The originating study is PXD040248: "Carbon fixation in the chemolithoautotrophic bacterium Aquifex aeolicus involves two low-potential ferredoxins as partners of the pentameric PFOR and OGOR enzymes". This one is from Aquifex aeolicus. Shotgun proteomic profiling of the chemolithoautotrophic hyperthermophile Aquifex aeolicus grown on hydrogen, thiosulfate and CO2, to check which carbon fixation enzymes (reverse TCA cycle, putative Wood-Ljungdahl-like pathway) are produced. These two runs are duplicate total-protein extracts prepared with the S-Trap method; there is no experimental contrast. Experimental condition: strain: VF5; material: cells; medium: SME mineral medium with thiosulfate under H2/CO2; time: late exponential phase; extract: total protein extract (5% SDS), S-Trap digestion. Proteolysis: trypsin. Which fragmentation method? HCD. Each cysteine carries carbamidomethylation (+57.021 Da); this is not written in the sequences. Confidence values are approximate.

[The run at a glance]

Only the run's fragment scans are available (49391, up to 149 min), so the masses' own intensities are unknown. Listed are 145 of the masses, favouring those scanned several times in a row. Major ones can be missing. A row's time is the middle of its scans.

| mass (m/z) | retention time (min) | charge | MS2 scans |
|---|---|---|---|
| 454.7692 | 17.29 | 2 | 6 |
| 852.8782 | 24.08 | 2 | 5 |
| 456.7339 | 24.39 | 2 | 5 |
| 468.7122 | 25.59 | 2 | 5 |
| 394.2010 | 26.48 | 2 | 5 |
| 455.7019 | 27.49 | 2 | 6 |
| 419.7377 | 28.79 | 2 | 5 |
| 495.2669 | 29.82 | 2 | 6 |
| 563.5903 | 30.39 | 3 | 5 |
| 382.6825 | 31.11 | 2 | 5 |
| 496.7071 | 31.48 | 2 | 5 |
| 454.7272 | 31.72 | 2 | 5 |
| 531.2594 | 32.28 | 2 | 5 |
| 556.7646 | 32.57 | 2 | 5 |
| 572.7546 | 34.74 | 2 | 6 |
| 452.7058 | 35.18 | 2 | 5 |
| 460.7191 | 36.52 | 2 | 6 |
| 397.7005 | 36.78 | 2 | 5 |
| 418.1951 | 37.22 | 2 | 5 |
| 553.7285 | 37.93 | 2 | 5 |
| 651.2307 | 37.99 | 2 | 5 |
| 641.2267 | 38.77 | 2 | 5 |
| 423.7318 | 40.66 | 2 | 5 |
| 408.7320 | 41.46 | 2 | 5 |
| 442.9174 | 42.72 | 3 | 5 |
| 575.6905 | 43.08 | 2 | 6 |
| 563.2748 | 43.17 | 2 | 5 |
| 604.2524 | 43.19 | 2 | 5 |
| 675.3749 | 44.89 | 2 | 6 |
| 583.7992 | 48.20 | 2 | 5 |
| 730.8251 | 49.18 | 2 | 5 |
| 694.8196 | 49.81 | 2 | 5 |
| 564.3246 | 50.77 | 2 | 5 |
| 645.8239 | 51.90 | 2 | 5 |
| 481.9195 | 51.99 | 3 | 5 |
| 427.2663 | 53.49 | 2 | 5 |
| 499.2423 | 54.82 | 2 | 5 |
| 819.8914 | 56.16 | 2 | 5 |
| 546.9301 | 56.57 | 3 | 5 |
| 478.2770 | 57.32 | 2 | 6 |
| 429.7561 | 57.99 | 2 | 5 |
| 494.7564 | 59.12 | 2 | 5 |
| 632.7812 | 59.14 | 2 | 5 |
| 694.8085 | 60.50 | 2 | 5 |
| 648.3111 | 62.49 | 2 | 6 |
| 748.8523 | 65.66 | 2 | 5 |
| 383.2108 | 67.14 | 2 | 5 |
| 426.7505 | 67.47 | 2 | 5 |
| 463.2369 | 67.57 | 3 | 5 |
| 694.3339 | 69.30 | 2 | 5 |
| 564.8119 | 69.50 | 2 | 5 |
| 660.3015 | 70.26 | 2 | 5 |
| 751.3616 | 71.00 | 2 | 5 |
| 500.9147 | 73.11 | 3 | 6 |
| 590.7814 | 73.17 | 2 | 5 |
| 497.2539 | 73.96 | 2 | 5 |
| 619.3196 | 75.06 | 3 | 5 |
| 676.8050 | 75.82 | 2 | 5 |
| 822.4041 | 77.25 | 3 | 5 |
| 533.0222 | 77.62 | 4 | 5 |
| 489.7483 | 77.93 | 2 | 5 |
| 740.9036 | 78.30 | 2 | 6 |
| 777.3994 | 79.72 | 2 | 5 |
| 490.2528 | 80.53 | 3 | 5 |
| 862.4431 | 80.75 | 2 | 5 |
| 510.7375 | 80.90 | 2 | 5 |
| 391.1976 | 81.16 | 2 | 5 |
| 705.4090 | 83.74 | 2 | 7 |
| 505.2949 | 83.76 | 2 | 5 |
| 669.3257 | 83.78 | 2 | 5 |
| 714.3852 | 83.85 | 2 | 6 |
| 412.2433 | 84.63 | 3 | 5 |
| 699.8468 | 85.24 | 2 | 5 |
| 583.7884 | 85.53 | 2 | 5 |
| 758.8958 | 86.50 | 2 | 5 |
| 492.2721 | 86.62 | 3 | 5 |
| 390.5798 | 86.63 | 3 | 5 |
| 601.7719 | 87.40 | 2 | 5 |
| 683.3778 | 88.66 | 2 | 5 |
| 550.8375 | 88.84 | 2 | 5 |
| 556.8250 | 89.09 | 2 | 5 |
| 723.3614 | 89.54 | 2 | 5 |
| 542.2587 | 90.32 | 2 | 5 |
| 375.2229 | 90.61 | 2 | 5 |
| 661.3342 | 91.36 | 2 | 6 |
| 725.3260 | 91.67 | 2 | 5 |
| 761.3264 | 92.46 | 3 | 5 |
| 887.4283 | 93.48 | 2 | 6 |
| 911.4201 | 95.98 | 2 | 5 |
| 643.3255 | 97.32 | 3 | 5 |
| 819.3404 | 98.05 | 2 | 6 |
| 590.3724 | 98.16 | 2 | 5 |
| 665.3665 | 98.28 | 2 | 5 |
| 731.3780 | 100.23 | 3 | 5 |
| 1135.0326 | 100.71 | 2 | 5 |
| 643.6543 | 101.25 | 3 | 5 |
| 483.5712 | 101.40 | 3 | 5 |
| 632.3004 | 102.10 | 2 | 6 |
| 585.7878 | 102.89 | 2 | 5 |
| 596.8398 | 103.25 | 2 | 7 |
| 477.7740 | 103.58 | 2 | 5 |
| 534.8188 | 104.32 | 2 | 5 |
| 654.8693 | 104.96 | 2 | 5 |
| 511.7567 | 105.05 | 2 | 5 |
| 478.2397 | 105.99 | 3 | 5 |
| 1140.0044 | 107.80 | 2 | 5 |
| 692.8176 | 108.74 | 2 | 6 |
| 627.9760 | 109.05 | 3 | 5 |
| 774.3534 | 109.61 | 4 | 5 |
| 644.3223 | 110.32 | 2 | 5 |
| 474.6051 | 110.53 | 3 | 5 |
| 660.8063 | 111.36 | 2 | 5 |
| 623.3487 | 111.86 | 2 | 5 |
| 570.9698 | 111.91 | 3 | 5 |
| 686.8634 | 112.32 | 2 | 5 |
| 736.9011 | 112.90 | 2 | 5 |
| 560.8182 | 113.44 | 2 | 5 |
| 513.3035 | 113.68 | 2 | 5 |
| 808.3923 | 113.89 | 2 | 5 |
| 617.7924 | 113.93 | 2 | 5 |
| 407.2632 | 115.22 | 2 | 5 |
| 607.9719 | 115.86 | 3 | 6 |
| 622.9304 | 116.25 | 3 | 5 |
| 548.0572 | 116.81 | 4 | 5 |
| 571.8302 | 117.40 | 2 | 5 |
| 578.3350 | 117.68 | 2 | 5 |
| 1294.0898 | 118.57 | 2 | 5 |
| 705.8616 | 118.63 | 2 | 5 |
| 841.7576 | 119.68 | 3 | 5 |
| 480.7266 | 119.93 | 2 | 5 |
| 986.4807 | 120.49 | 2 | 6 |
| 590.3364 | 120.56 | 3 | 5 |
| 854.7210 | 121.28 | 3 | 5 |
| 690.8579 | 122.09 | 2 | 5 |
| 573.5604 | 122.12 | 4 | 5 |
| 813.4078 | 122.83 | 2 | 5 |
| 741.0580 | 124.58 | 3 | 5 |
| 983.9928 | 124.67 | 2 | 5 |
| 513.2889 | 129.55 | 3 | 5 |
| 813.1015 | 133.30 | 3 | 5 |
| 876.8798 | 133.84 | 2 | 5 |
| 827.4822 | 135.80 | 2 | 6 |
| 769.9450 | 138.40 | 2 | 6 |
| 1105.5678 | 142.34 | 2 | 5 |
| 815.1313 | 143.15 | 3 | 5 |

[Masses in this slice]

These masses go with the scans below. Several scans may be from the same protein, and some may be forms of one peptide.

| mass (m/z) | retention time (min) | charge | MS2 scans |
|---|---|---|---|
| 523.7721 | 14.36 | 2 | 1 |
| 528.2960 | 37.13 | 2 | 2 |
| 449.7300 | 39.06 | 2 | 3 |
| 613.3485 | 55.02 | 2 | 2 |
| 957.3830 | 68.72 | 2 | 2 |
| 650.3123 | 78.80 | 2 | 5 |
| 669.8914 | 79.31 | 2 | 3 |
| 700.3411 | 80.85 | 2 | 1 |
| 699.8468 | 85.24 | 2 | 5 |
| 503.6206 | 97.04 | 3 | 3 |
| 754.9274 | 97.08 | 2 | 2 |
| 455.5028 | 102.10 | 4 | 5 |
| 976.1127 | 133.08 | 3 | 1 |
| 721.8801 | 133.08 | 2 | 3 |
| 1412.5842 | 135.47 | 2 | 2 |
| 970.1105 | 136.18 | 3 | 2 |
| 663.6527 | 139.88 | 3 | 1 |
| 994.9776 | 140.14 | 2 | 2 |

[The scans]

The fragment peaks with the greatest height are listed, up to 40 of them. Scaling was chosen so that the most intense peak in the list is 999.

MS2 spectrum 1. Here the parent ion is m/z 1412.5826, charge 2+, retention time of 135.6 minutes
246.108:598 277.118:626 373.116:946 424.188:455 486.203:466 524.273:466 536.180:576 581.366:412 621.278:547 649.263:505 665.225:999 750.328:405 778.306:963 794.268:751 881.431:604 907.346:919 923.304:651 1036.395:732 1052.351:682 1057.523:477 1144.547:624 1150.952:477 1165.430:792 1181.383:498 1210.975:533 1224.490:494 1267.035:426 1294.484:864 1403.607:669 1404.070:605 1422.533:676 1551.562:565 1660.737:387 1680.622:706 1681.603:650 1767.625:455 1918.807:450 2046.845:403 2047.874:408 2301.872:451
Candidate peptides:
  IPDCYEEEEEQEESKEFEFLSGT | 0.95
Protein: Iron-sulfur cluster assembly scaffold protein IscU (iscU, O67045)
Marked peaks: y5 = 524.273, y9 = 1057.523, y10 = 1144.547, y17 = 2046.845, b4 = 486.203, b5 = 649.263, b6 = 778.306, b7 = 907.346, b8 = 1036.395, b9 = 1165.430, b10 = 1294.484, b11 = 1422.533, b12 = 1551.562, b13 = 1680.622, b14 = 1767.625, b18²⁺ = 1150.952, b19²⁺ = 1224.490, y3-H2O = 246.108, precursor-NH3²⁺ = 1404.070, int. EF = 277.118, int. PDC = 373.116, int. FEF = 424.188, int. PDCY = 536.180, int. PDCYE = 665.225, int. PDCYEE = 794.268

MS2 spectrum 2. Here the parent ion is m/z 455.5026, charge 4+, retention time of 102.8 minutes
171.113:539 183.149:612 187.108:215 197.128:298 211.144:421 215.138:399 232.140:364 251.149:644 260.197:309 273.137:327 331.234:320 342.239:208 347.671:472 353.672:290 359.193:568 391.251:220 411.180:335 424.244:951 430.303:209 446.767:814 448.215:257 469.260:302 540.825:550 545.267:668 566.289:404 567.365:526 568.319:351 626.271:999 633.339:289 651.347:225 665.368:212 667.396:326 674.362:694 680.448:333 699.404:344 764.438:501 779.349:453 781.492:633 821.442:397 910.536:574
Candidate peptides:
  IHCTNLGLETLHVAIK | 0.99
Protein: Iron-sulfur cluster assembly scaffold protein IscU (iscU, O67045)
Marked peaks: y2 = 260.197, y3 = 331.234, y4 = 430.303, y5 = 567.365, y6 = 680.448, y7 = 781.492, y7²⁺ = 391.251, y8 = 910.536, y10²⁺ = 540.825, b2 = 251.149, b3 = 411.180, b5 = 626.271, y8-H2O²⁺ = 446.767, b7-NH3 = 779.349

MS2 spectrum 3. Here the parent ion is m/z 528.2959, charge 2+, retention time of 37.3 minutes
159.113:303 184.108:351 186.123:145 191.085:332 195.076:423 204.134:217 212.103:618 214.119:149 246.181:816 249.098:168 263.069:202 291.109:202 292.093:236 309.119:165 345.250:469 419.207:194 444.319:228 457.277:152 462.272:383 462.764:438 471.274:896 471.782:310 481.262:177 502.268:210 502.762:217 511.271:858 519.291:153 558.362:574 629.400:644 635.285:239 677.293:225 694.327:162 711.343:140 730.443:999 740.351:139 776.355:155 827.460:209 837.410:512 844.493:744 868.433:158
Candidate peptides:
  NPNTANVVVK | 0.99
Protein: Uncharacterized protein aq_142 (aq_142, O66537)
Marked peaks: y2 = 246.181, y3 = 345.250, y4 = 444.319, y5 = 558.362, y6 = 629.400, y7 = 730.443, y8 = 844.493, y9²⁺ = 471.274, b2 = 212.103, b7 = 711.343, y8-NH3 = 827.460, y9-H2O²⁺ = 462.272, y9-NH3²⁺ = 462.764, b2-NH3 = 195.076, b3-NH3 = 309.119, a2 = 184.108, precursor-H2O²⁺ = 519.291, int. NV-CO = 186.123, int. NV = 214.119

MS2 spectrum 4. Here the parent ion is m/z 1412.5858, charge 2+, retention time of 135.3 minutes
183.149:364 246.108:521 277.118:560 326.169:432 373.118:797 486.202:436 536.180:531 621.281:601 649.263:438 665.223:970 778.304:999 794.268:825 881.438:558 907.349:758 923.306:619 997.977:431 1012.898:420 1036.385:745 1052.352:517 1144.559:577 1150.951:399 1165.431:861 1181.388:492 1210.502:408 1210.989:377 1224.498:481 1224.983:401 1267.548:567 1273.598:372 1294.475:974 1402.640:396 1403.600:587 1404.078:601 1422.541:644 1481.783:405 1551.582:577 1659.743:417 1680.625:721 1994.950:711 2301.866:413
The same precursor as scan 1 and at about the same time. Recurring here: scan 1's b9, b10, b11, b12, b13, b18²⁺, b19²⁺ and y10.
Candidate peptides:
  IPDCYEEEEEQEESKEFEFLSGT | 0.90
  PIDCYEEEEEQEESKEFEFLSGT | 0.10
Protein: Iron-sulfur cluster assembly scaffold protein IscU (iscU, O67045)
Marked peaks under the best match: y10 = 1144.559, y11 = 1273.598, y12 = 1402.640, y14 = 1659.743, b3 = 326.169, b4 = 486.202, b5 = 649.263, b6 = 778.304, b7 = 907.349, b8 = 1036.385, b9 = 1165.431, b10 = 1294.475, b11 = 1422.541, b12 = 1551.582, b13 = 1680.625, b16²⁺ = 1012.898, b18²⁺ = 1150.951, b19²⁺ = 1224.498, y3-H2O = 246.108, a2 = 183.149, precursor-H2O²⁺ = 1403.600, precursor-NH3²⁺ = 1404.078, int. EF = 277.118, int. PDC = 373.118, int. PDCY = 536.180, int. PDCYE = 665.223, int. PDCYEE = 794.268

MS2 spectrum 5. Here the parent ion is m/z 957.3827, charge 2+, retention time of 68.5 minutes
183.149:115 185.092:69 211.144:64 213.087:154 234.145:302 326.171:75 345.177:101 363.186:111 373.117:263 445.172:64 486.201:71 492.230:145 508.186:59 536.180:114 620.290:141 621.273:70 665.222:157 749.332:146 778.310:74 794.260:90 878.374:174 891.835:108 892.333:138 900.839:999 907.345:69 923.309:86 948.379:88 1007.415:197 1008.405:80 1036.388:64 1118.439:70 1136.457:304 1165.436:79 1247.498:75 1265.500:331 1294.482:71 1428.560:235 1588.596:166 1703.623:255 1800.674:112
Relative to scan 1, this peptide measures about 910.40 Da lighter. The peaks in common include scan 1's b4, b6, b7, b8, b9 and b10. Moved by the same mass: scan 1's y10 to 234.145 (y2 here), y17 to 1136.457 (y9 here).
Candidate peptides:
  IPDCYEEEEEQEESK | 0.99
Protein: Iron-sulfur cluster assembly scaffold protein IscU (iscU, O67045)
Marked peaks: y2 = 234.145, y3 = 363.186, y4 = 492.230, y5 = 620.290, y6 = 749.332, y7 = 878.374, y8 = 1007.415, y9 = 1136.457, y10 = 1265.500, y11 = 1428.560, y12 = 1588.596, y13 = 1703.623, y14 = 1800.674, y14²⁺ = 900.839, b2 = 211.144, b3 = 326.171, b4 = 486.201, b6 = 778.310, b7 = 907.345, b8 = 1036.388, b9 = 1165.436, b10 = 1294.482, y3-H2O = 345.177, y9-H2O = 1118.439, y10-H2O = 1247.498, y14-H2O²⁺ = 891.835, y14-NH3²⁺ = 892.333, a2 = 183.149, precursor-H2O²⁺ = 948.379, int. PD-CO = 185.092, int. PD = 213.087, int. PDC = 373.117, int. PDCY = 536.180, int. PDCYE = 665.222, int. PDCYEE = 794.260

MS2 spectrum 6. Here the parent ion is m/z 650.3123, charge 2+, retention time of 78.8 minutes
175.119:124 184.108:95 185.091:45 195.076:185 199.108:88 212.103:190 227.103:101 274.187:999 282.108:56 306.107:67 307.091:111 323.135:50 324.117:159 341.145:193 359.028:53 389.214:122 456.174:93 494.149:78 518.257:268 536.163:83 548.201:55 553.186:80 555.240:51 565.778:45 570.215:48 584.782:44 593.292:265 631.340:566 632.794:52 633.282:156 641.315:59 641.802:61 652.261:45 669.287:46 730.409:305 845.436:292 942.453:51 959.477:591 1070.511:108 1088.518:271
Candidate peptides:
  NPENDVIEDVR | 0.99
Protein: Iron-sulfur cluster assembly scaffold protein IscU (iscU, O67045)
Marked peaks: y1 = 175.119, y2 = 274.187, y3 = 389.214, y4 = 518.257, y5 = 631.340, y6 = 730.409, y7 = 845.436, y8 = 959.477, y9 = 1088.518, y10²⁺ = 593.292, b2 = 212.103, b3 = 341.145, b5 = 570.215, b6 = 669.287, y8-NH3 = 942.453, y9-H2O = 1070.511, y10-NH3²⁺ = 584.782, b2-NH3 = 195.076, b3-H2O = 323.135, b3-NH3 = 324.117, b5-NH3 = 553.186, b6-NH3 = 652.261, a2 = 184.108, precursor-NH3²⁺ = 641.802, int. PE-CO = 199.108, int. PE = 227.103, int. PEND = 456.174, int. PENDV = 555.240

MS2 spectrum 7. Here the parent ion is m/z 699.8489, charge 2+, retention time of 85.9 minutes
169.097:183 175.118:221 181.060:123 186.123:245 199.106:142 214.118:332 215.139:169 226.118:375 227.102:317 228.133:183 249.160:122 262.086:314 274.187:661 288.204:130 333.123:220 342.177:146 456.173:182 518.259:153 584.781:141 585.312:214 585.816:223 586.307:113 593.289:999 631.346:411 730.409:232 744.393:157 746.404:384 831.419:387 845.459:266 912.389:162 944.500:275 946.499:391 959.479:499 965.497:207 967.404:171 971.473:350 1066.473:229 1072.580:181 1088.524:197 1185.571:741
Relative to scan 6, the neutral mass is about 99.07 Da heavier. Shared peaks include that scan's y1, y2, y4, y5, y6, y8, y9 and y10²⁺.
Candidate peptides:
  VNPENDVIEDVR | 0.99
Protein: Iron-sulfur cluster assembly scaffold protein IscU (iscU, O67045)
Marked peaks: y1 = 175.118, y2 = 274.187, y4 = 518.259, y5 = 631.346, y6 = 730.409, y8 = 959.479, y9 = 1088.524, y10 = 1185.571, y10²⁺ = 593.289, b2 = 214.118, y10-NH3²⁺ = 584.781, a2 = 186.123, int. PE-CO = 199.106, int. PE = 227.102, int. PEND = 456.173

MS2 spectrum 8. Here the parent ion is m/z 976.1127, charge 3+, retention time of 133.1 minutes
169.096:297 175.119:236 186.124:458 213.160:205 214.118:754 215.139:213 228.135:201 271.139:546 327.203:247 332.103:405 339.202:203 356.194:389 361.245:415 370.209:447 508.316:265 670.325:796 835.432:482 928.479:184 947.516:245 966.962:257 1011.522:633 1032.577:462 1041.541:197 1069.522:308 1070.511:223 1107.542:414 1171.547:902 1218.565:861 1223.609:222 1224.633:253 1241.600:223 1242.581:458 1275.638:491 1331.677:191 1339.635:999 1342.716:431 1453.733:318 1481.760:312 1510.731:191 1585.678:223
Candidate peptides:
  NVGVLEDAN(deam)GVGQCGNPACGDAM(ox)LFTIK via the M+2 peak | 0.85
Protein: Iron-sulfur cluster assembly scaffold protein IscU (iscU, O67045)
Marked peaks: y3 = 361.245, y4 = 508.316, y9 = 1011.522, y10 = 1171.547, y11 = 1242.581, y12 = 1339.635, y12²⁺ = 670.325, y14 = 1510.731, b2 = 214.118, b3 = 271.139, b4 = 370.209, b11 = 1069.522, b16 = 1585.678, y9-CH4SO = 947.516, y12-CH4SO = 1275.638, a2 = 186.124, int. PA = 169.096, int. VL = 213.160, int. TI = 215.139, int. CGN = 332.103

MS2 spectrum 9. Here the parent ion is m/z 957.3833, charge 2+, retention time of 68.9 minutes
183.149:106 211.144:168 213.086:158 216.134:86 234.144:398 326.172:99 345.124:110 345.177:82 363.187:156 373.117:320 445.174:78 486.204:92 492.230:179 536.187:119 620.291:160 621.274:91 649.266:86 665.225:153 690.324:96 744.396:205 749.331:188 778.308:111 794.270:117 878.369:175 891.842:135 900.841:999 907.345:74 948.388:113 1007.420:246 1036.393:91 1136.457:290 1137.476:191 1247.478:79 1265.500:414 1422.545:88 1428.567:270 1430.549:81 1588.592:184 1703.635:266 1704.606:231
Same precursor as scan 5 and at about the same time. The peaks in common include that scan's y7, y8, y9, y10, y11, y12, y13 and y14²⁺.
Candidate peptides:
  IPDCYEEEEEQEESK | 0.99
Protein: Iron-sulfur cluster assembly scaffold protein IscU (iscU, O67045)
Marked peaks: y2 = 234.144, y3 = 363.187, y4 = 492.230, y5 = 620.291, y6 = 749.331, y7 = 878.369, y8 = 1007.420, y9 = 1136.457, y10 = 1265.500, y11 = 1428.567, y12 = 1588.592, y13 = 1703.635, y14²⁺ = 900.841, b2 = 211.144, b3 = 326.172, b4 = 486.204, b5 = 649.266, b6 = 778.308, b7 = 907.345, b8 = 1036.393, b11 = 1422.545, y2-H2O = 216.134, y3-H2O = 345.177, y10-H2O = 1247.478, y14-H2O²⁺ = 891.842, a2 = 183.149, a5 = 621.274, precursor-H2O²⁺ = 948.388, int. PD = 213.086, int. PDC = 373.117, int. PDCYE = 665.225, int. PDCYEE = 794.270

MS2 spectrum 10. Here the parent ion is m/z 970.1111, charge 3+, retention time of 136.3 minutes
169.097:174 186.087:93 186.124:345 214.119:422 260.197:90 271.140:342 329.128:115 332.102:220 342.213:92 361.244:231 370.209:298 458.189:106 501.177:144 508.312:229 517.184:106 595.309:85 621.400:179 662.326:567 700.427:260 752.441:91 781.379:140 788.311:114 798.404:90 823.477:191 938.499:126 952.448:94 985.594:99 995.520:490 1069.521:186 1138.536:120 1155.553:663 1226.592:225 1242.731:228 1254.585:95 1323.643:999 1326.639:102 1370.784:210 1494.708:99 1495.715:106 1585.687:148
Candidate peptides:
  NVGVLEDAN(deam)GVGQCGNPACGDAMLFTIK | 0.90
Protein: Iron-sulfur cluster assembly scaffold protein IscU (iscU, O67045)
Marked peaks: y2 = 260.197, y3 = 361.244, y4 = 508.312, y5 = 621.400, y6 = 752.441, y7 = 823.477, y8 = 938.499, y9 = 995.520, y10 = 1155.553, y11 = 1226.592, y12 = 1323.643, y12²⁺ = 662.326, y14 = 1494.708, b2 = 214.119, b3 = 271.140, b4 = 370.209, b8 = 798.404, b11 = 1069.521, b13 = 1254.585, b16 = 1585.687, y10-NH3 = 1138.536, b6-NH3 = 595.309, b8-NH3 = 781.379, a2 = 186.124, a4 = 342.213, int. PA = 169.097, int. GQ = 186.087, int. PAC = 329.128, int. CGN = 332.102, int. PACGD = 501.177, y14 M+1 = 1495.715

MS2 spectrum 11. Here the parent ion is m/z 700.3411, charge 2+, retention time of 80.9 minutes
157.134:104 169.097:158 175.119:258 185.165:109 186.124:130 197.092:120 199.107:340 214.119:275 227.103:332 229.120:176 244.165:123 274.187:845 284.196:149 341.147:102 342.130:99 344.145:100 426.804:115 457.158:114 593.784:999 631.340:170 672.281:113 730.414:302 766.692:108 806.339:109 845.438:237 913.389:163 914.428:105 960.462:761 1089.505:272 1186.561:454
Against scan 7, this peptide measures about 0.98 Da heavier. Recurring here: scan 7's b2, y1, y2, y5 and y6. Shifted by that mass, divided by the ion's charge: that scan's y8 to 960.462, y9 to 1089.505, y10 to 1186.561, y10²⁺ to 593.784.
Candidate peptides:
  VNPEN(deam)DVIEDVR | 0.99
Protein: Iron-sulfur cluster assembly scaffold protein IscU (iscU, O67045)
Marked peaks: y1 = 175.119, y2 = 274.187, y5 = 631.340, y6 = 730.414, y7 = 845.438, y8 = 960.462, y9 = 1089.505, y10 = 1186.561, y10²⁺ = 593.784, b2 = 214.119, b2-NH3 = 197.092, a2 = 186.124, int. PE-CO = 199.107, int. PE = 227.103, int. NPE = 341.147, int. PEN(deam) = 342.130, int. EDV = 344.145, int. PEN(deam)D = 457.158

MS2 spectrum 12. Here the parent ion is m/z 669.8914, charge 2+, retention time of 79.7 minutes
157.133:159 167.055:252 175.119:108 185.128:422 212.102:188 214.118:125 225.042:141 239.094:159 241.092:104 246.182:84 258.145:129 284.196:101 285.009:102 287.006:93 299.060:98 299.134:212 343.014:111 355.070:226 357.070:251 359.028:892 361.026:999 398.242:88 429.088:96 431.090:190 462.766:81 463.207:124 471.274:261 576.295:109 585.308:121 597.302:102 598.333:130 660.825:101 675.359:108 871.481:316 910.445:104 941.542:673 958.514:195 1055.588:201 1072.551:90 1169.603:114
Candidate peptides:
  IAVNPNTANVVVK | 0.70
Protein: Uncharacterized protein aq_142 (aq_142, O66537), if the peptide is right
Marked peaks: y2 = 246.182, y9 = 941.542, y9²⁺ = 471.274, y10 = 1055.588, b2 = 185.128, b3 = 284.196, b4 = 398.242, y9-NH3²⁺ = 462.766, a2 = 157.133, int. PNTANV = 597.302

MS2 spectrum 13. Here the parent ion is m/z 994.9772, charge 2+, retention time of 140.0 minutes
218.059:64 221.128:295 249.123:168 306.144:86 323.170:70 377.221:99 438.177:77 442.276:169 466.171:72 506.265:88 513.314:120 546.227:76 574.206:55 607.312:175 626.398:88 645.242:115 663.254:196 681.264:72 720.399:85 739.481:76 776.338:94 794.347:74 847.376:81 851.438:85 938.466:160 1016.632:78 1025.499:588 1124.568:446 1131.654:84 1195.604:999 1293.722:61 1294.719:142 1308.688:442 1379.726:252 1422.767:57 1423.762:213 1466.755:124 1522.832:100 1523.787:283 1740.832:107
Candidate peptides:
  TFGCGSAIAVSSMLTEMVK | 0.99
Protein: Iron-sulfur cluster assembly scaffold protein IscU (iscU, O67045)
Marked peaks: y3 = 377.221, y4 = 506.265, y5 = 607.312, y6 = 720.399, y7 = 851.438, y8 = 938.466, y9 = 1025.499, y10 = 1124.568, y11 = 1195.604, y12 = 1308.688, y13 = 1379.726, y14 = 1466.755, y15 = 1523.787, y17 = 1740.832, b2 = 249.123, b3 = 306.144, b4 = 466.171, b7 = 681.264, b8 = 794.347, b7-H2O = 663.254, b8-H2O = 776.338, b9-H2O = 847.376, a2 = 221.128, a4 = 438.177, int. GC = 218.059

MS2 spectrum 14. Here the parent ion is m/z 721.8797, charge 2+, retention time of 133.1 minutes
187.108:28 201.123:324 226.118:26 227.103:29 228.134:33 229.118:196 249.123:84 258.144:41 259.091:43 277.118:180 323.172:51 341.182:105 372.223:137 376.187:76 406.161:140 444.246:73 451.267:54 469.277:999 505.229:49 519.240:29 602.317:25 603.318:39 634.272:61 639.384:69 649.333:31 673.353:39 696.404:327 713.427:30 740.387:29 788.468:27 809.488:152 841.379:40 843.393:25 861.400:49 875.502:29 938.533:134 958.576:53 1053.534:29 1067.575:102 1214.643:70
Candidate peptides:
  DIFEELGGLPPQK | 0.99
Protein: Iron-sulfur cluster assembly scaffold protein IscU (iscU, O67045)
Marked peaks: y3 = 372.223, y4 = 469.277, y6 = 639.384, y7 = 696.404, y8 = 809.488, y9 = 938.533, y10 = 1067.575, y11 = 1214.643, b2 = 229.118, b3 = 376.187, b4 = 505.229, b5 = 634.272, b8 = 861.400, y2-NH3 = 258.144, y4-H2O = 451.267, b8-H2O = 843.393, b10-H2O = 1053.534, a2 = 201.123, int. PQ = 226.118, int. LGG = 228.134, int. FE-CO = 249.123, int. EE = 259.091, int. FE = 277.118, int. PPQ = 323.172, int. FEE = 406.161

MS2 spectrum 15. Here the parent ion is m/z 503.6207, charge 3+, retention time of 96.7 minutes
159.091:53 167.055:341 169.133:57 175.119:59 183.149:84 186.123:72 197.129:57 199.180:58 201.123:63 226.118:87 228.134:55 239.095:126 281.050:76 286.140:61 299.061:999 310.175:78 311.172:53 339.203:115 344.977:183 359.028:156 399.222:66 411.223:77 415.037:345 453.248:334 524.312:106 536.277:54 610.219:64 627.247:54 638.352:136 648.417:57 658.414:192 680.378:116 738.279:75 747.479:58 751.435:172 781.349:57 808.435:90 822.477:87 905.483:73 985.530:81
Candidate peptides:
  GKPIQYALNLTYK | 0.99
Protein: Iron-sulfur cluster assembly scaffold protein IscU (iscU, O67045)
Marked peaks: y2 = 310.175, y3 = 411.223, y5 = 638.352, y6 = 751.435, y7 = 822.477, b2 = 186.123, b5 = 524.312

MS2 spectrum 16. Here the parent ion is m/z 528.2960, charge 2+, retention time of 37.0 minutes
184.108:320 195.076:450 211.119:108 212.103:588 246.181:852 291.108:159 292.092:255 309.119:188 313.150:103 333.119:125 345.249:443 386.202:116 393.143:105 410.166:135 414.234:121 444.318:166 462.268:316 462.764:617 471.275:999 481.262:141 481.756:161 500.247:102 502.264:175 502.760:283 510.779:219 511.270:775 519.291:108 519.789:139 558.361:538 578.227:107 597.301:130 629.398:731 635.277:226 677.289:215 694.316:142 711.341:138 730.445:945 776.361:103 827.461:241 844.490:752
The same precursor as scan 3 and at about the same time. Shared peaks include that scan's y2, y3, y4, y5, y6, y7, y8 and y9²⁺.
Candidate peptides:
  NPNTANVVVK | 0.99
Protein: Uncharacterized protein aq_142 (aq_142, O66537)
Marked peaks: y2 = 246.181, y3 = 345.249, y4 = 444.318, y5 = 558.361, y6 = 629.398, y7 = 730.445, y8 = 844.490, y9²⁺ = 471.275, b2 = 212.103, b7 = 711.341, y8-NH3 = 827.461, y8-NH3²⁺ = 414.234, y9-H2O²⁺ = 462.268, y9-NH3²⁺ = 462.764, b2-NH3 = 195.076, b3-NH3 = 309.119, b4-NH3 = 410.166, b7-NH3 = 694.316, a2 = 184.108, precursor-H2O²⁺ = 519.291, int. PNT = 313.150, int. TANV = 386.202, int. PNTANV = 597.301, precursor-H2O²⁺ M+1 = 519.789

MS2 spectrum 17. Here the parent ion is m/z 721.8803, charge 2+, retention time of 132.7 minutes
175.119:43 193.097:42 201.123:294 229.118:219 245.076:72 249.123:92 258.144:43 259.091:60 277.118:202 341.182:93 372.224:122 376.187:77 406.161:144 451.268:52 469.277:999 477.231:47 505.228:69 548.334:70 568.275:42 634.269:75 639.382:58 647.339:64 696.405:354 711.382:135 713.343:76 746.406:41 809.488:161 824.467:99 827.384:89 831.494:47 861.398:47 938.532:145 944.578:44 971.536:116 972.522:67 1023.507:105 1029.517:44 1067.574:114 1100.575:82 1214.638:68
The same precursor as scan 14 and at about the same time. Shared peaks include that scan's y3, y4, y6, y7, y8, y9, y10 and y11.
Candidate peptides:
  DIFEELGGLPPQK | 0.99
Protein: Iron-sulfur cluster assembly scaffold protein IscU (iscU, O67045)
Marked peaks: y3 = 372.224, y4 = 469.277, y6 = 639.382, y7 = 696.405, y8 = 809.488, y9 = 938.532, y10 = 1067.574, y11 = 1214.638, b2 = 229.118, b3 = 376.187, b4 = 505.228, b5 = 634.269, b8 = 861.398, y2-NH3 = 258.144, y4-H2O = 451.268, a2 = 201.123, a4 = 477.231, int. FE-CO = 249.123, int. EE = 259.091, int. FE = 277.118, int. FEE = 406.161

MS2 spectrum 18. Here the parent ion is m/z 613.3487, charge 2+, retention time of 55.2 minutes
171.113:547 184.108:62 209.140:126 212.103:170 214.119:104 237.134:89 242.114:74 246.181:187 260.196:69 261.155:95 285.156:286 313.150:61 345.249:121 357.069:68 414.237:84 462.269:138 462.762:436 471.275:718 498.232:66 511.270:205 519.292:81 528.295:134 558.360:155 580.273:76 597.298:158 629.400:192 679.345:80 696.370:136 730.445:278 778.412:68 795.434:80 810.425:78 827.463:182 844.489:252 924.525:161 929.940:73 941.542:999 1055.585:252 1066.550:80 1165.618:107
Compared with scan 16, the neutral mass is about 170.11 Da heavier. The peaks in common include scan 16's y2, y3, y5, y6, y7, y8 and y9²⁺.
Candidate peptides:
  AVNPNTANVVVK | 0.99
Protein: Uncharacterized protein aq_142 (aq_142, O66537)
Marked peaks: y2 = 246.181, y3 = 345.249, y5 = 558.360, y6 = 629.400, y7 = 730.445, y8 = 844.489, y9 = 941.542, y9²⁺ = 471.275, y10 = 1055.585, y10²⁺ = 528.295, b2 = 171.113, b3 = 285.156, b6 = 597.298, y8-NH3 = 827.463, y8-NH3²⁺ = 414.237, y9-H2O²⁺ = 462.269, y9-NH3²⁺ = 462.762, y10-H2O²⁺ = 519.292, b6-NH3 = 580.273, int. NP-CO = 184.108, int. NP = 212.103, int. VN = 214.119, int. PNT = 313.150, int. PNTAN = 498.232

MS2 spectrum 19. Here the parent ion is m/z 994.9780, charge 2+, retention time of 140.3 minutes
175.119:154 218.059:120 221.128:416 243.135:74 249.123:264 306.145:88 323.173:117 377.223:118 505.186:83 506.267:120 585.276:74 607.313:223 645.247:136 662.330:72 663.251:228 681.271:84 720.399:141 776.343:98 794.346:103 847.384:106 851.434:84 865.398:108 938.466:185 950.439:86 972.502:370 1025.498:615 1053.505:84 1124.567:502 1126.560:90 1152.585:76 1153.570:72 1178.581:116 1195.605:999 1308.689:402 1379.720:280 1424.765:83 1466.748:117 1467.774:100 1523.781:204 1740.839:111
The same precursor as scan 13 and at about the same time. The peaks in common include that scan's y9, y10, y11, y12, y13, y14, y15 and y17.
Candidate peptides:
  TFGCGSAIAVSSMLTEMVK | 0.99
Protein: Iron-sulfur cluster assembly scaffold protein IscU (iscU, O67045)
Marked peaks: y3 = 377.223, y4 = 506.267, y5 = 607.313, y6 = 720.399, y7 = 851.434, y8 = 938.466, y9 = 1025.498, y10 = 1124.567, y11 = 1195.605, y12 = 1308.689, y13 = 1379.720, y14 = 1466.748, y15 = 1523.781, y17 = 1740.839, b2 = 249.123, b3 = 306.145, b7 = 681.271, b8 = 794.346, b9 = 865.398, y11-NH3 = 1178.581, b5-H2O = 505.186, b7-H2O = 663.251, b8-H2O = 776.343, b9-H2O = 847.384, a2 = 221.128, int. GC = 218.059

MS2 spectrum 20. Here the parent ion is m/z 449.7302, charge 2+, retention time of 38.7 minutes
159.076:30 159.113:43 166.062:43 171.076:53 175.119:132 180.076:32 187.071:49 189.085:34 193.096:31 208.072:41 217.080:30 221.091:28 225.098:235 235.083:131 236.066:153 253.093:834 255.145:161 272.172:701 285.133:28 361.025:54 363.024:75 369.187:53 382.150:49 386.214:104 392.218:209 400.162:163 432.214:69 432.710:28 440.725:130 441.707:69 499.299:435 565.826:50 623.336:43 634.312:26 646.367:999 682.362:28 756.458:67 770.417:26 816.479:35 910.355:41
Candidate peptides:
  DHFLNPR | 0.99
Protein: Iron-sulfur cluster assembly scaffold protein IscU (iscU, O67045)
Marked peaks: y1 = 175.119, y2 = 272.172, y3 = 386.214, y4 = 499.299, y5 = 646.367, y6²⁺ = 392.218, b2 = 253.093, b3 = 400.162, y2-NH3 = 255.145, y3-NH3 = 369.187, b2-H2O = 235.083, b3-H2O = 382.150, a2 = 225.098, precursor-H2O²⁺ = 440.725, int. HF = 285.133

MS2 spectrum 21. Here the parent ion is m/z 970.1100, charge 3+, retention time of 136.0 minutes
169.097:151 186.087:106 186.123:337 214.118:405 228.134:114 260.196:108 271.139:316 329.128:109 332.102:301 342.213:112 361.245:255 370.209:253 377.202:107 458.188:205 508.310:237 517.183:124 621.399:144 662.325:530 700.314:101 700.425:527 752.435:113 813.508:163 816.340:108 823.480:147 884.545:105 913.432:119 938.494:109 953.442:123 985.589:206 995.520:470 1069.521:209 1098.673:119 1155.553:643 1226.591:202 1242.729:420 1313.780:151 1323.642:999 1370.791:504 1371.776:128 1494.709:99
The same precursor as scan 10 and at about the same time. Recurring here: that scan's y7, y8, y9, y10, y11, y12, y12²⁺ and y14.
Candidate peptides:
  NVGVLEDAN(deam)GVGQCGNPACGDAMLFTIK | 0.90
Protein: Iron-sulfur cluster assembly scaffold protein IscU (iscU, O67045)
Marked peaks: y2 = 260.196, y3 = 361.245, y4 = 508.310, y5 = 621.399, y6 = 752.435, y7 = 823.480, y8 = 938.494, y9 = 995.520, y10 = 1155.553, y11 = 1226.591, y12 = 1323.642, y12²⁺ = 662.325, y14 = 1494.709, b2 = 214.118, b3 = 271.139, b4 = 370.209, b9 = 913.432, b11 = 1069.521, a2 = 186.123, a4 = 342.213, int. PA = 169.097, int. GQ = 186.087, int. PAC = 329.128, int. CGN = 332.102

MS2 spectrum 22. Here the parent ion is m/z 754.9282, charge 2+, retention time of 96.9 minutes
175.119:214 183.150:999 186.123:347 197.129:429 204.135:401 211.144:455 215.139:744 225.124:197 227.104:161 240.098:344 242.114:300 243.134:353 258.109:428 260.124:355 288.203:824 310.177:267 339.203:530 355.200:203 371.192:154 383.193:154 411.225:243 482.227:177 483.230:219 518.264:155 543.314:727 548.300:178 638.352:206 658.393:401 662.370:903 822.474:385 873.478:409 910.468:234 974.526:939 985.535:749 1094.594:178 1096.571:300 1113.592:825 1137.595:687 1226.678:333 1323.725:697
The same neutral mass as scan 15, in a different charge state and at about the same time. The peaks in common include that scan's b2, y2, y3, y5 and y7.
Candidate peptides:
  GKPIQYALNLTYK | 0.99
Protein: Iron-sulfur cluster assembly scaffold protein IscU (iscU, O67045)
Marked peaks: y2 = 310.177, y3 = 411.225, y5 = 638.352, y7 = 822.474, y9 = 1113.592, y10 = 1226.678, y11 = 1323.725, y11²⁺ = 662.370, b2 = 186.123, b9 = 985.535, y9-NH3 = 1096.571, y9-H2O²⁺ = 548.300, int. PIQ = 339.203
Probably mixed in: TGTLYTSQGVVDIR, 2+, precursor 755.40. Ions: y1 = 175.119, b3 = 260.124, y2 = 288.203, y6 = 658.393, y8 = 873.478, y9 = 974.526, y10 = 1137.595

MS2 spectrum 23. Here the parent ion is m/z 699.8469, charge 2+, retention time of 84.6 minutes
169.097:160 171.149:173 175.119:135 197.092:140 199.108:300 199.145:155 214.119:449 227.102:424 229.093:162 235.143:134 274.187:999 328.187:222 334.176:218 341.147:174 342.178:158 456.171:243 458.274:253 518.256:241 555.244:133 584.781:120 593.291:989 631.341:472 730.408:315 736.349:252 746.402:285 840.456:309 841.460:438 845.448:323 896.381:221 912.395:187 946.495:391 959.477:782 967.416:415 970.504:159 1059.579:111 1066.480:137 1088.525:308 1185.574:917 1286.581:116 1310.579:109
The same precursor as scan 7. Recurring here: that scan's y2, y4, y5, y6, y8, y9, y10 and y10²⁺.
Candidate peptides:
  VNPENDVIEDVR | 0.99
Protein: Iron-sulfur cluster assembly scaffold protein IscU (iscU, O67045)
Marked peaks: y1 = 175.119, y2 = 274.187, y4 = 518.256, y5 = 631.341, y6 = 730.408, y8 = 959.477, y9 = 1088.525, y10 = 1185.574, y10²⁺ = 593.291, b2 = 214.119, y10-NH3²⁺ = 584.781, b2-NH3 = 197.092, int. PE-CO = 199.108, int. PE = 227.102, int. DVI = 328.187, int. NPE = 341.147, int. PEND = 456.171, int. PENDV = 555.244
Probably mixed in: IGYVACPEEYAK, 2+, precursor 700.33. Ions: b3 = 334.176, y6 = 736.349, y7 = 896.381, y8 = 967.416, y9 = 1066.480

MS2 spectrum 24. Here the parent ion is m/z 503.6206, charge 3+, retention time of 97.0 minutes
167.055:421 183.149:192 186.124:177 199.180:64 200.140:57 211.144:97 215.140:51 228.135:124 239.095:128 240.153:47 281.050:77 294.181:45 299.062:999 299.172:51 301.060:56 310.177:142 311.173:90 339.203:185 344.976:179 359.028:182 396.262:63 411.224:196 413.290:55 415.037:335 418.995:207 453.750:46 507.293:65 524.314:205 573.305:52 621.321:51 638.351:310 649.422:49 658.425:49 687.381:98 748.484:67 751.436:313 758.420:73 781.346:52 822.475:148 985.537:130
Same precursor as scan 15 and at about the same time. Shared peaks include that scan's b2, b5, y2, y3, y5, y6 and y7.
Candidate peptides:
  GKPIQYALNLTYK | 0.99
Protein: Iron-sulfur cluster assembly scaffold protein IscU (iscU, O67045)
Marked peaks: y2 = 310.177, y3 = 411.224, y5 = 638.351, y6 = 751.436, y7 = 822.475, b2 = 186.124, b4 = 396.262, b5 = 524.314, b6 = 687.381, b7 = 758.420, b9 = 985.537, y5-NH3 = 621.321, b5-NH3 = 507.293, int. ALN = 299.172, int. PIQ = 339.203, int. PIQYA = 573.305

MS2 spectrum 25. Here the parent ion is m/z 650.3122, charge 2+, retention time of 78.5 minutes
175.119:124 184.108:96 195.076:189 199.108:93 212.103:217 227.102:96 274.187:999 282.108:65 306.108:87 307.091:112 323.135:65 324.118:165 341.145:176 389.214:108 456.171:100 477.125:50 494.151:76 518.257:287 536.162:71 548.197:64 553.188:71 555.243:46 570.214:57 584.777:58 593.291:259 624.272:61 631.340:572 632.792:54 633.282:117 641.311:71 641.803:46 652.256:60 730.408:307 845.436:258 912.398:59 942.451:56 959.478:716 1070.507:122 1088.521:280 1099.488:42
Same precursor as scan 6 and at about the same time. Shared peaks include scan 6's y3, y4, y5, y6, y7, y8, y9 and y10²⁺.
Candidate peptides:
  NPENDVIEDVR | 0.99
Protein: Iron-sulfur cluster assembly scaffold protein IscU (iscU, O67045)
Marked peaks: y1 = 175.119, y2 = 274.187, y3 = 389.214, y4 = 518.257, y5 = 631.340, y6 = 730.408, y7 = 845.436, y8 = 959.478, y9 = 1088.521, y10²⁺ = 593.291, b2 = 212.103, b3 = 341.145, b5 = 570.214, y8-NH3 = 942.451, y9-H2O = 1070.507, y10-NH3²⁺ = 584.777, b2-NH3 = 195.076, b3-H2O = 323.135, b3-NH3 = 324.118, b5-NH3 = 553.188, b6-NH3 = 652.256, a2 = 184.108, precursor-H2O²⁺ = 641.311, precursor-NH3²⁺ = 641.803, int. PE-CO = 199.108, int. PE = 227.102, int. PEND = 456.171, int. PENDV = 555.243

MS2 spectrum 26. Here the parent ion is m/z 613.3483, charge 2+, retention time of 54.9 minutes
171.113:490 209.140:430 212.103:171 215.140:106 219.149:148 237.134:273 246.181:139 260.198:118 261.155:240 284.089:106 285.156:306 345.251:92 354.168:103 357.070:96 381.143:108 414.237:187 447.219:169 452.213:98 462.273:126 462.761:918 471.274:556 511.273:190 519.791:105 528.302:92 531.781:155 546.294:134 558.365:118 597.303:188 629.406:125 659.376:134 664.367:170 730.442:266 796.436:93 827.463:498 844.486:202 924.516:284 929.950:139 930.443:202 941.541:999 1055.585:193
The same precursor as scan 18 and at about the same time. The peaks in common include scan 18's y5, y6, y7, y8, y9, y9²⁺, y10 and y10²⁺.
Candidate peptides:
  AVNPNTANVVVK | 0.99
Protein: Uncharacterized protein aq_142 (aq_142, O66537)
Marked peaks: y2 = 246.181, y3 = 345.251, y5 = 558.365, y6 = 629.406, y7 = 730.442, y8 = 844.486, y9 = 941.541, y9²⁺ = 471.274, y10 = 1055.585, y10²⁺ = 528.302, b2 = 171.113, b3 = 285.156, b6 = 597.303, y8-NH3 = 827.463, y8-NH3²⁺ = 414.237, y9-NH3 = 924.516, y9-H2O²⁺ = 462.273, y9-NH3²⁺ = 462.761, y10-NH3²⁺ = 519.791, int. NP = 212.103

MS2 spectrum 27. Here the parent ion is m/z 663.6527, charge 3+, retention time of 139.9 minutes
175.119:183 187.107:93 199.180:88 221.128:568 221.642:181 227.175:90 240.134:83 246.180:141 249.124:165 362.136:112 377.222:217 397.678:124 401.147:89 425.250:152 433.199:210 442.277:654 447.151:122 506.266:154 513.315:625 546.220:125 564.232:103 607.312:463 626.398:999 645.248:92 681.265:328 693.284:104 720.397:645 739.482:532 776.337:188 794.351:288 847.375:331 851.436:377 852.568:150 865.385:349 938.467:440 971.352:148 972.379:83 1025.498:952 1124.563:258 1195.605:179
The same neutral mass as scan 13, at another charge and at about the same time. Shared peaks include that scan's y4, y5, y6, y7, y8, y9, y10 and y11.
Candidate peptides:
  TFGCGSAIAVSSMLTEMVK | 0.99
Protein: Iron-sulfur cluster assembly scaffold protein IscU (iscU, O67045)
Marked peaks: y2 = 246.180, y3 = 377.222, y4 = 506.266, y5 = 607.312, y6 = 720.397, y7 = 851.436, y8 = 938.467, y9 = 1025.498, y10 = 1124.563, y11 = 1195.605, b2 = 249.124, b7 = 681.265, b8 = 794.351, b9 = 865.385, b8-H2O = 776.337, b9-H2O = 847.375, a2 = 221.128, int. VS = 187.107, int. TEM = 362.136

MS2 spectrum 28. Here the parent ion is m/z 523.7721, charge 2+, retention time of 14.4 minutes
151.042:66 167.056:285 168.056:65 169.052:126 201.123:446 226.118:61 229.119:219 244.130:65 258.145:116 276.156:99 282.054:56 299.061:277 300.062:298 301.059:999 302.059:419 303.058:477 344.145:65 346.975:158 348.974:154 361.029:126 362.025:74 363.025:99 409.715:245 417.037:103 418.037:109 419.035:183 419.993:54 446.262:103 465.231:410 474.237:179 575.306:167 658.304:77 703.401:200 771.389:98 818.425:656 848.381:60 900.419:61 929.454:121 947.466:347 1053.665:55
Candidate peptides:
  VEDKEGIEK | 0.99
Protein: Uncharacterized protein aq_142 (aq_142, O66537)
Marked peaks: y2 = 276.156, y4 = 446.262, y5 = 575.306, y6 = 703.401, y7 = 818.425, y7²⁺ = 409.715, y8 = 947.466, y8²⁺ = 474.237, b2 = 229.119, b3 = 344.145, b6 = 658.304, b7 = 771.389, b8 = 900.419, y2-H2O = 258.145, y8-H2O = 929.454, y8-H2O²⁺ = 465.231, a2 = 201.123, int. DK = 244.130

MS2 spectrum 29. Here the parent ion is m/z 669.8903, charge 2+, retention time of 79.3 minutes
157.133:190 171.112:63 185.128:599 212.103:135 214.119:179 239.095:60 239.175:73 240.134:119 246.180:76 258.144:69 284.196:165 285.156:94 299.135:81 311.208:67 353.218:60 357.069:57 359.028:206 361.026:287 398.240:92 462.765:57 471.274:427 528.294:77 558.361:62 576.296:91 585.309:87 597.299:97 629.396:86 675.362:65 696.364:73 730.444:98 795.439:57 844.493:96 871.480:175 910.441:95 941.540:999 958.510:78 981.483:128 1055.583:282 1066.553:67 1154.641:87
Compared with scan 18, this peptide measures about 113.08 Da heavier. Shared peaks include that scan's y5, y6, y7, y8, y9, y9²⁺, y10 and y10²⁺. Moved by the same mass: scan 18's b2 to 284.196 (b3 here), b3 to 398.240 (b4 here).
Candidate peptides:
  IAVNPNTANVVVK | 0.99
Protein: Uncharacterized protein aq_142 (aq_142, O66537)
Marked peaks: y2 = 246.180, y5 = 558.361, y6 = 629.396, y7 = 730.444, y8 = 844.493, y9 = 941.540, y9²⁺ = 471.274, y10 = 1055.583, y10²⁺ = 528.294, y11 = 1154.641, b2 = 185.128, b3 = 284.196, b4 = 398.240, y9-NH3²⁺ = 462.765, a2 = 157.133, int. AV = 171.112, int. NP = 212.103, int. VN = 214.119, int. AVN = 285.156, int. PNTANV = 597.299

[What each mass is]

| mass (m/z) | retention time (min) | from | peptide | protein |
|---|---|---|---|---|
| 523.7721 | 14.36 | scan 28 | VEDKEGIEK | aq_142 |
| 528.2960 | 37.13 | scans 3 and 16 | NPNTANVVVK | aq_142 |
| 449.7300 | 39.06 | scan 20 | DHFLNPR | iscU |
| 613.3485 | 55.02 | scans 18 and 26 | AVNPNTANVVVK | aq_142 |
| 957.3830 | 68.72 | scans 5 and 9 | IPDCYEEEEEQEESK | iscU |
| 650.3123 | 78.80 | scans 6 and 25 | NPENDVIEDVR | iscU |
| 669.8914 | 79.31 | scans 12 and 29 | IAVNPNTANVVVK | aq_142 |
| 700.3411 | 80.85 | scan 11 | VNPEN(deam)DVIEDVR | iscU |
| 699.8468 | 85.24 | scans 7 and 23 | VNPENDVIEDVR | iscU |
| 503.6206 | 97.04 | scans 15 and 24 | GKPIQYALNLTYK | iscU |
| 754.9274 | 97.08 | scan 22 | GKPIQYALNLTYK | iscU |
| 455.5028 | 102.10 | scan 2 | IHCTNLGLETLHVAIK | iscU |
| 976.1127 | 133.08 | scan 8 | NVGVLEDAN(deam)GVGQCGNPACGDAM(ox)LFTIK via the M+2 peak | iscU |
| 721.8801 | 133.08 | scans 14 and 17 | DIFEELGGLPPQK | iscU |
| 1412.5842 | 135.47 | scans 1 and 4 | IPDCYEEEEEQEESKEFEFLSGT | iscU |
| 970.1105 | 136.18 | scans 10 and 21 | NVGVLEDAN(deam)GVGQCGNPACGDAMLFTIK | iscU |
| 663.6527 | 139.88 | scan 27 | TFGCGSAIAVSSMLTEMVK | iscU |
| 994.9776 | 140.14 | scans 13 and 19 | TFGCGSAIAVSSMLTEMVK | iscU |

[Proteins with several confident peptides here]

- Scans 1, 2, 4, 5, 6, 7, 8, 9, 10, 11, 13, 14, 15, 17, 19, 20, 21, 22, 23, 24, 25 and 27: 10 peptides of Iron-sulfur cluster assembly scaffold protein IscU (iscU, O67045). These scans cover residues 11-57, 60-120 and 135-157 of its 157 residues.
- Scans 3, 16, 18, 26, 28 and 29: 4 peptides of Uncharacterized protein aq_142 (aq_142, O66537). These scans cover residues 98-119 of its 146 residues. Scan 12 may belong here too.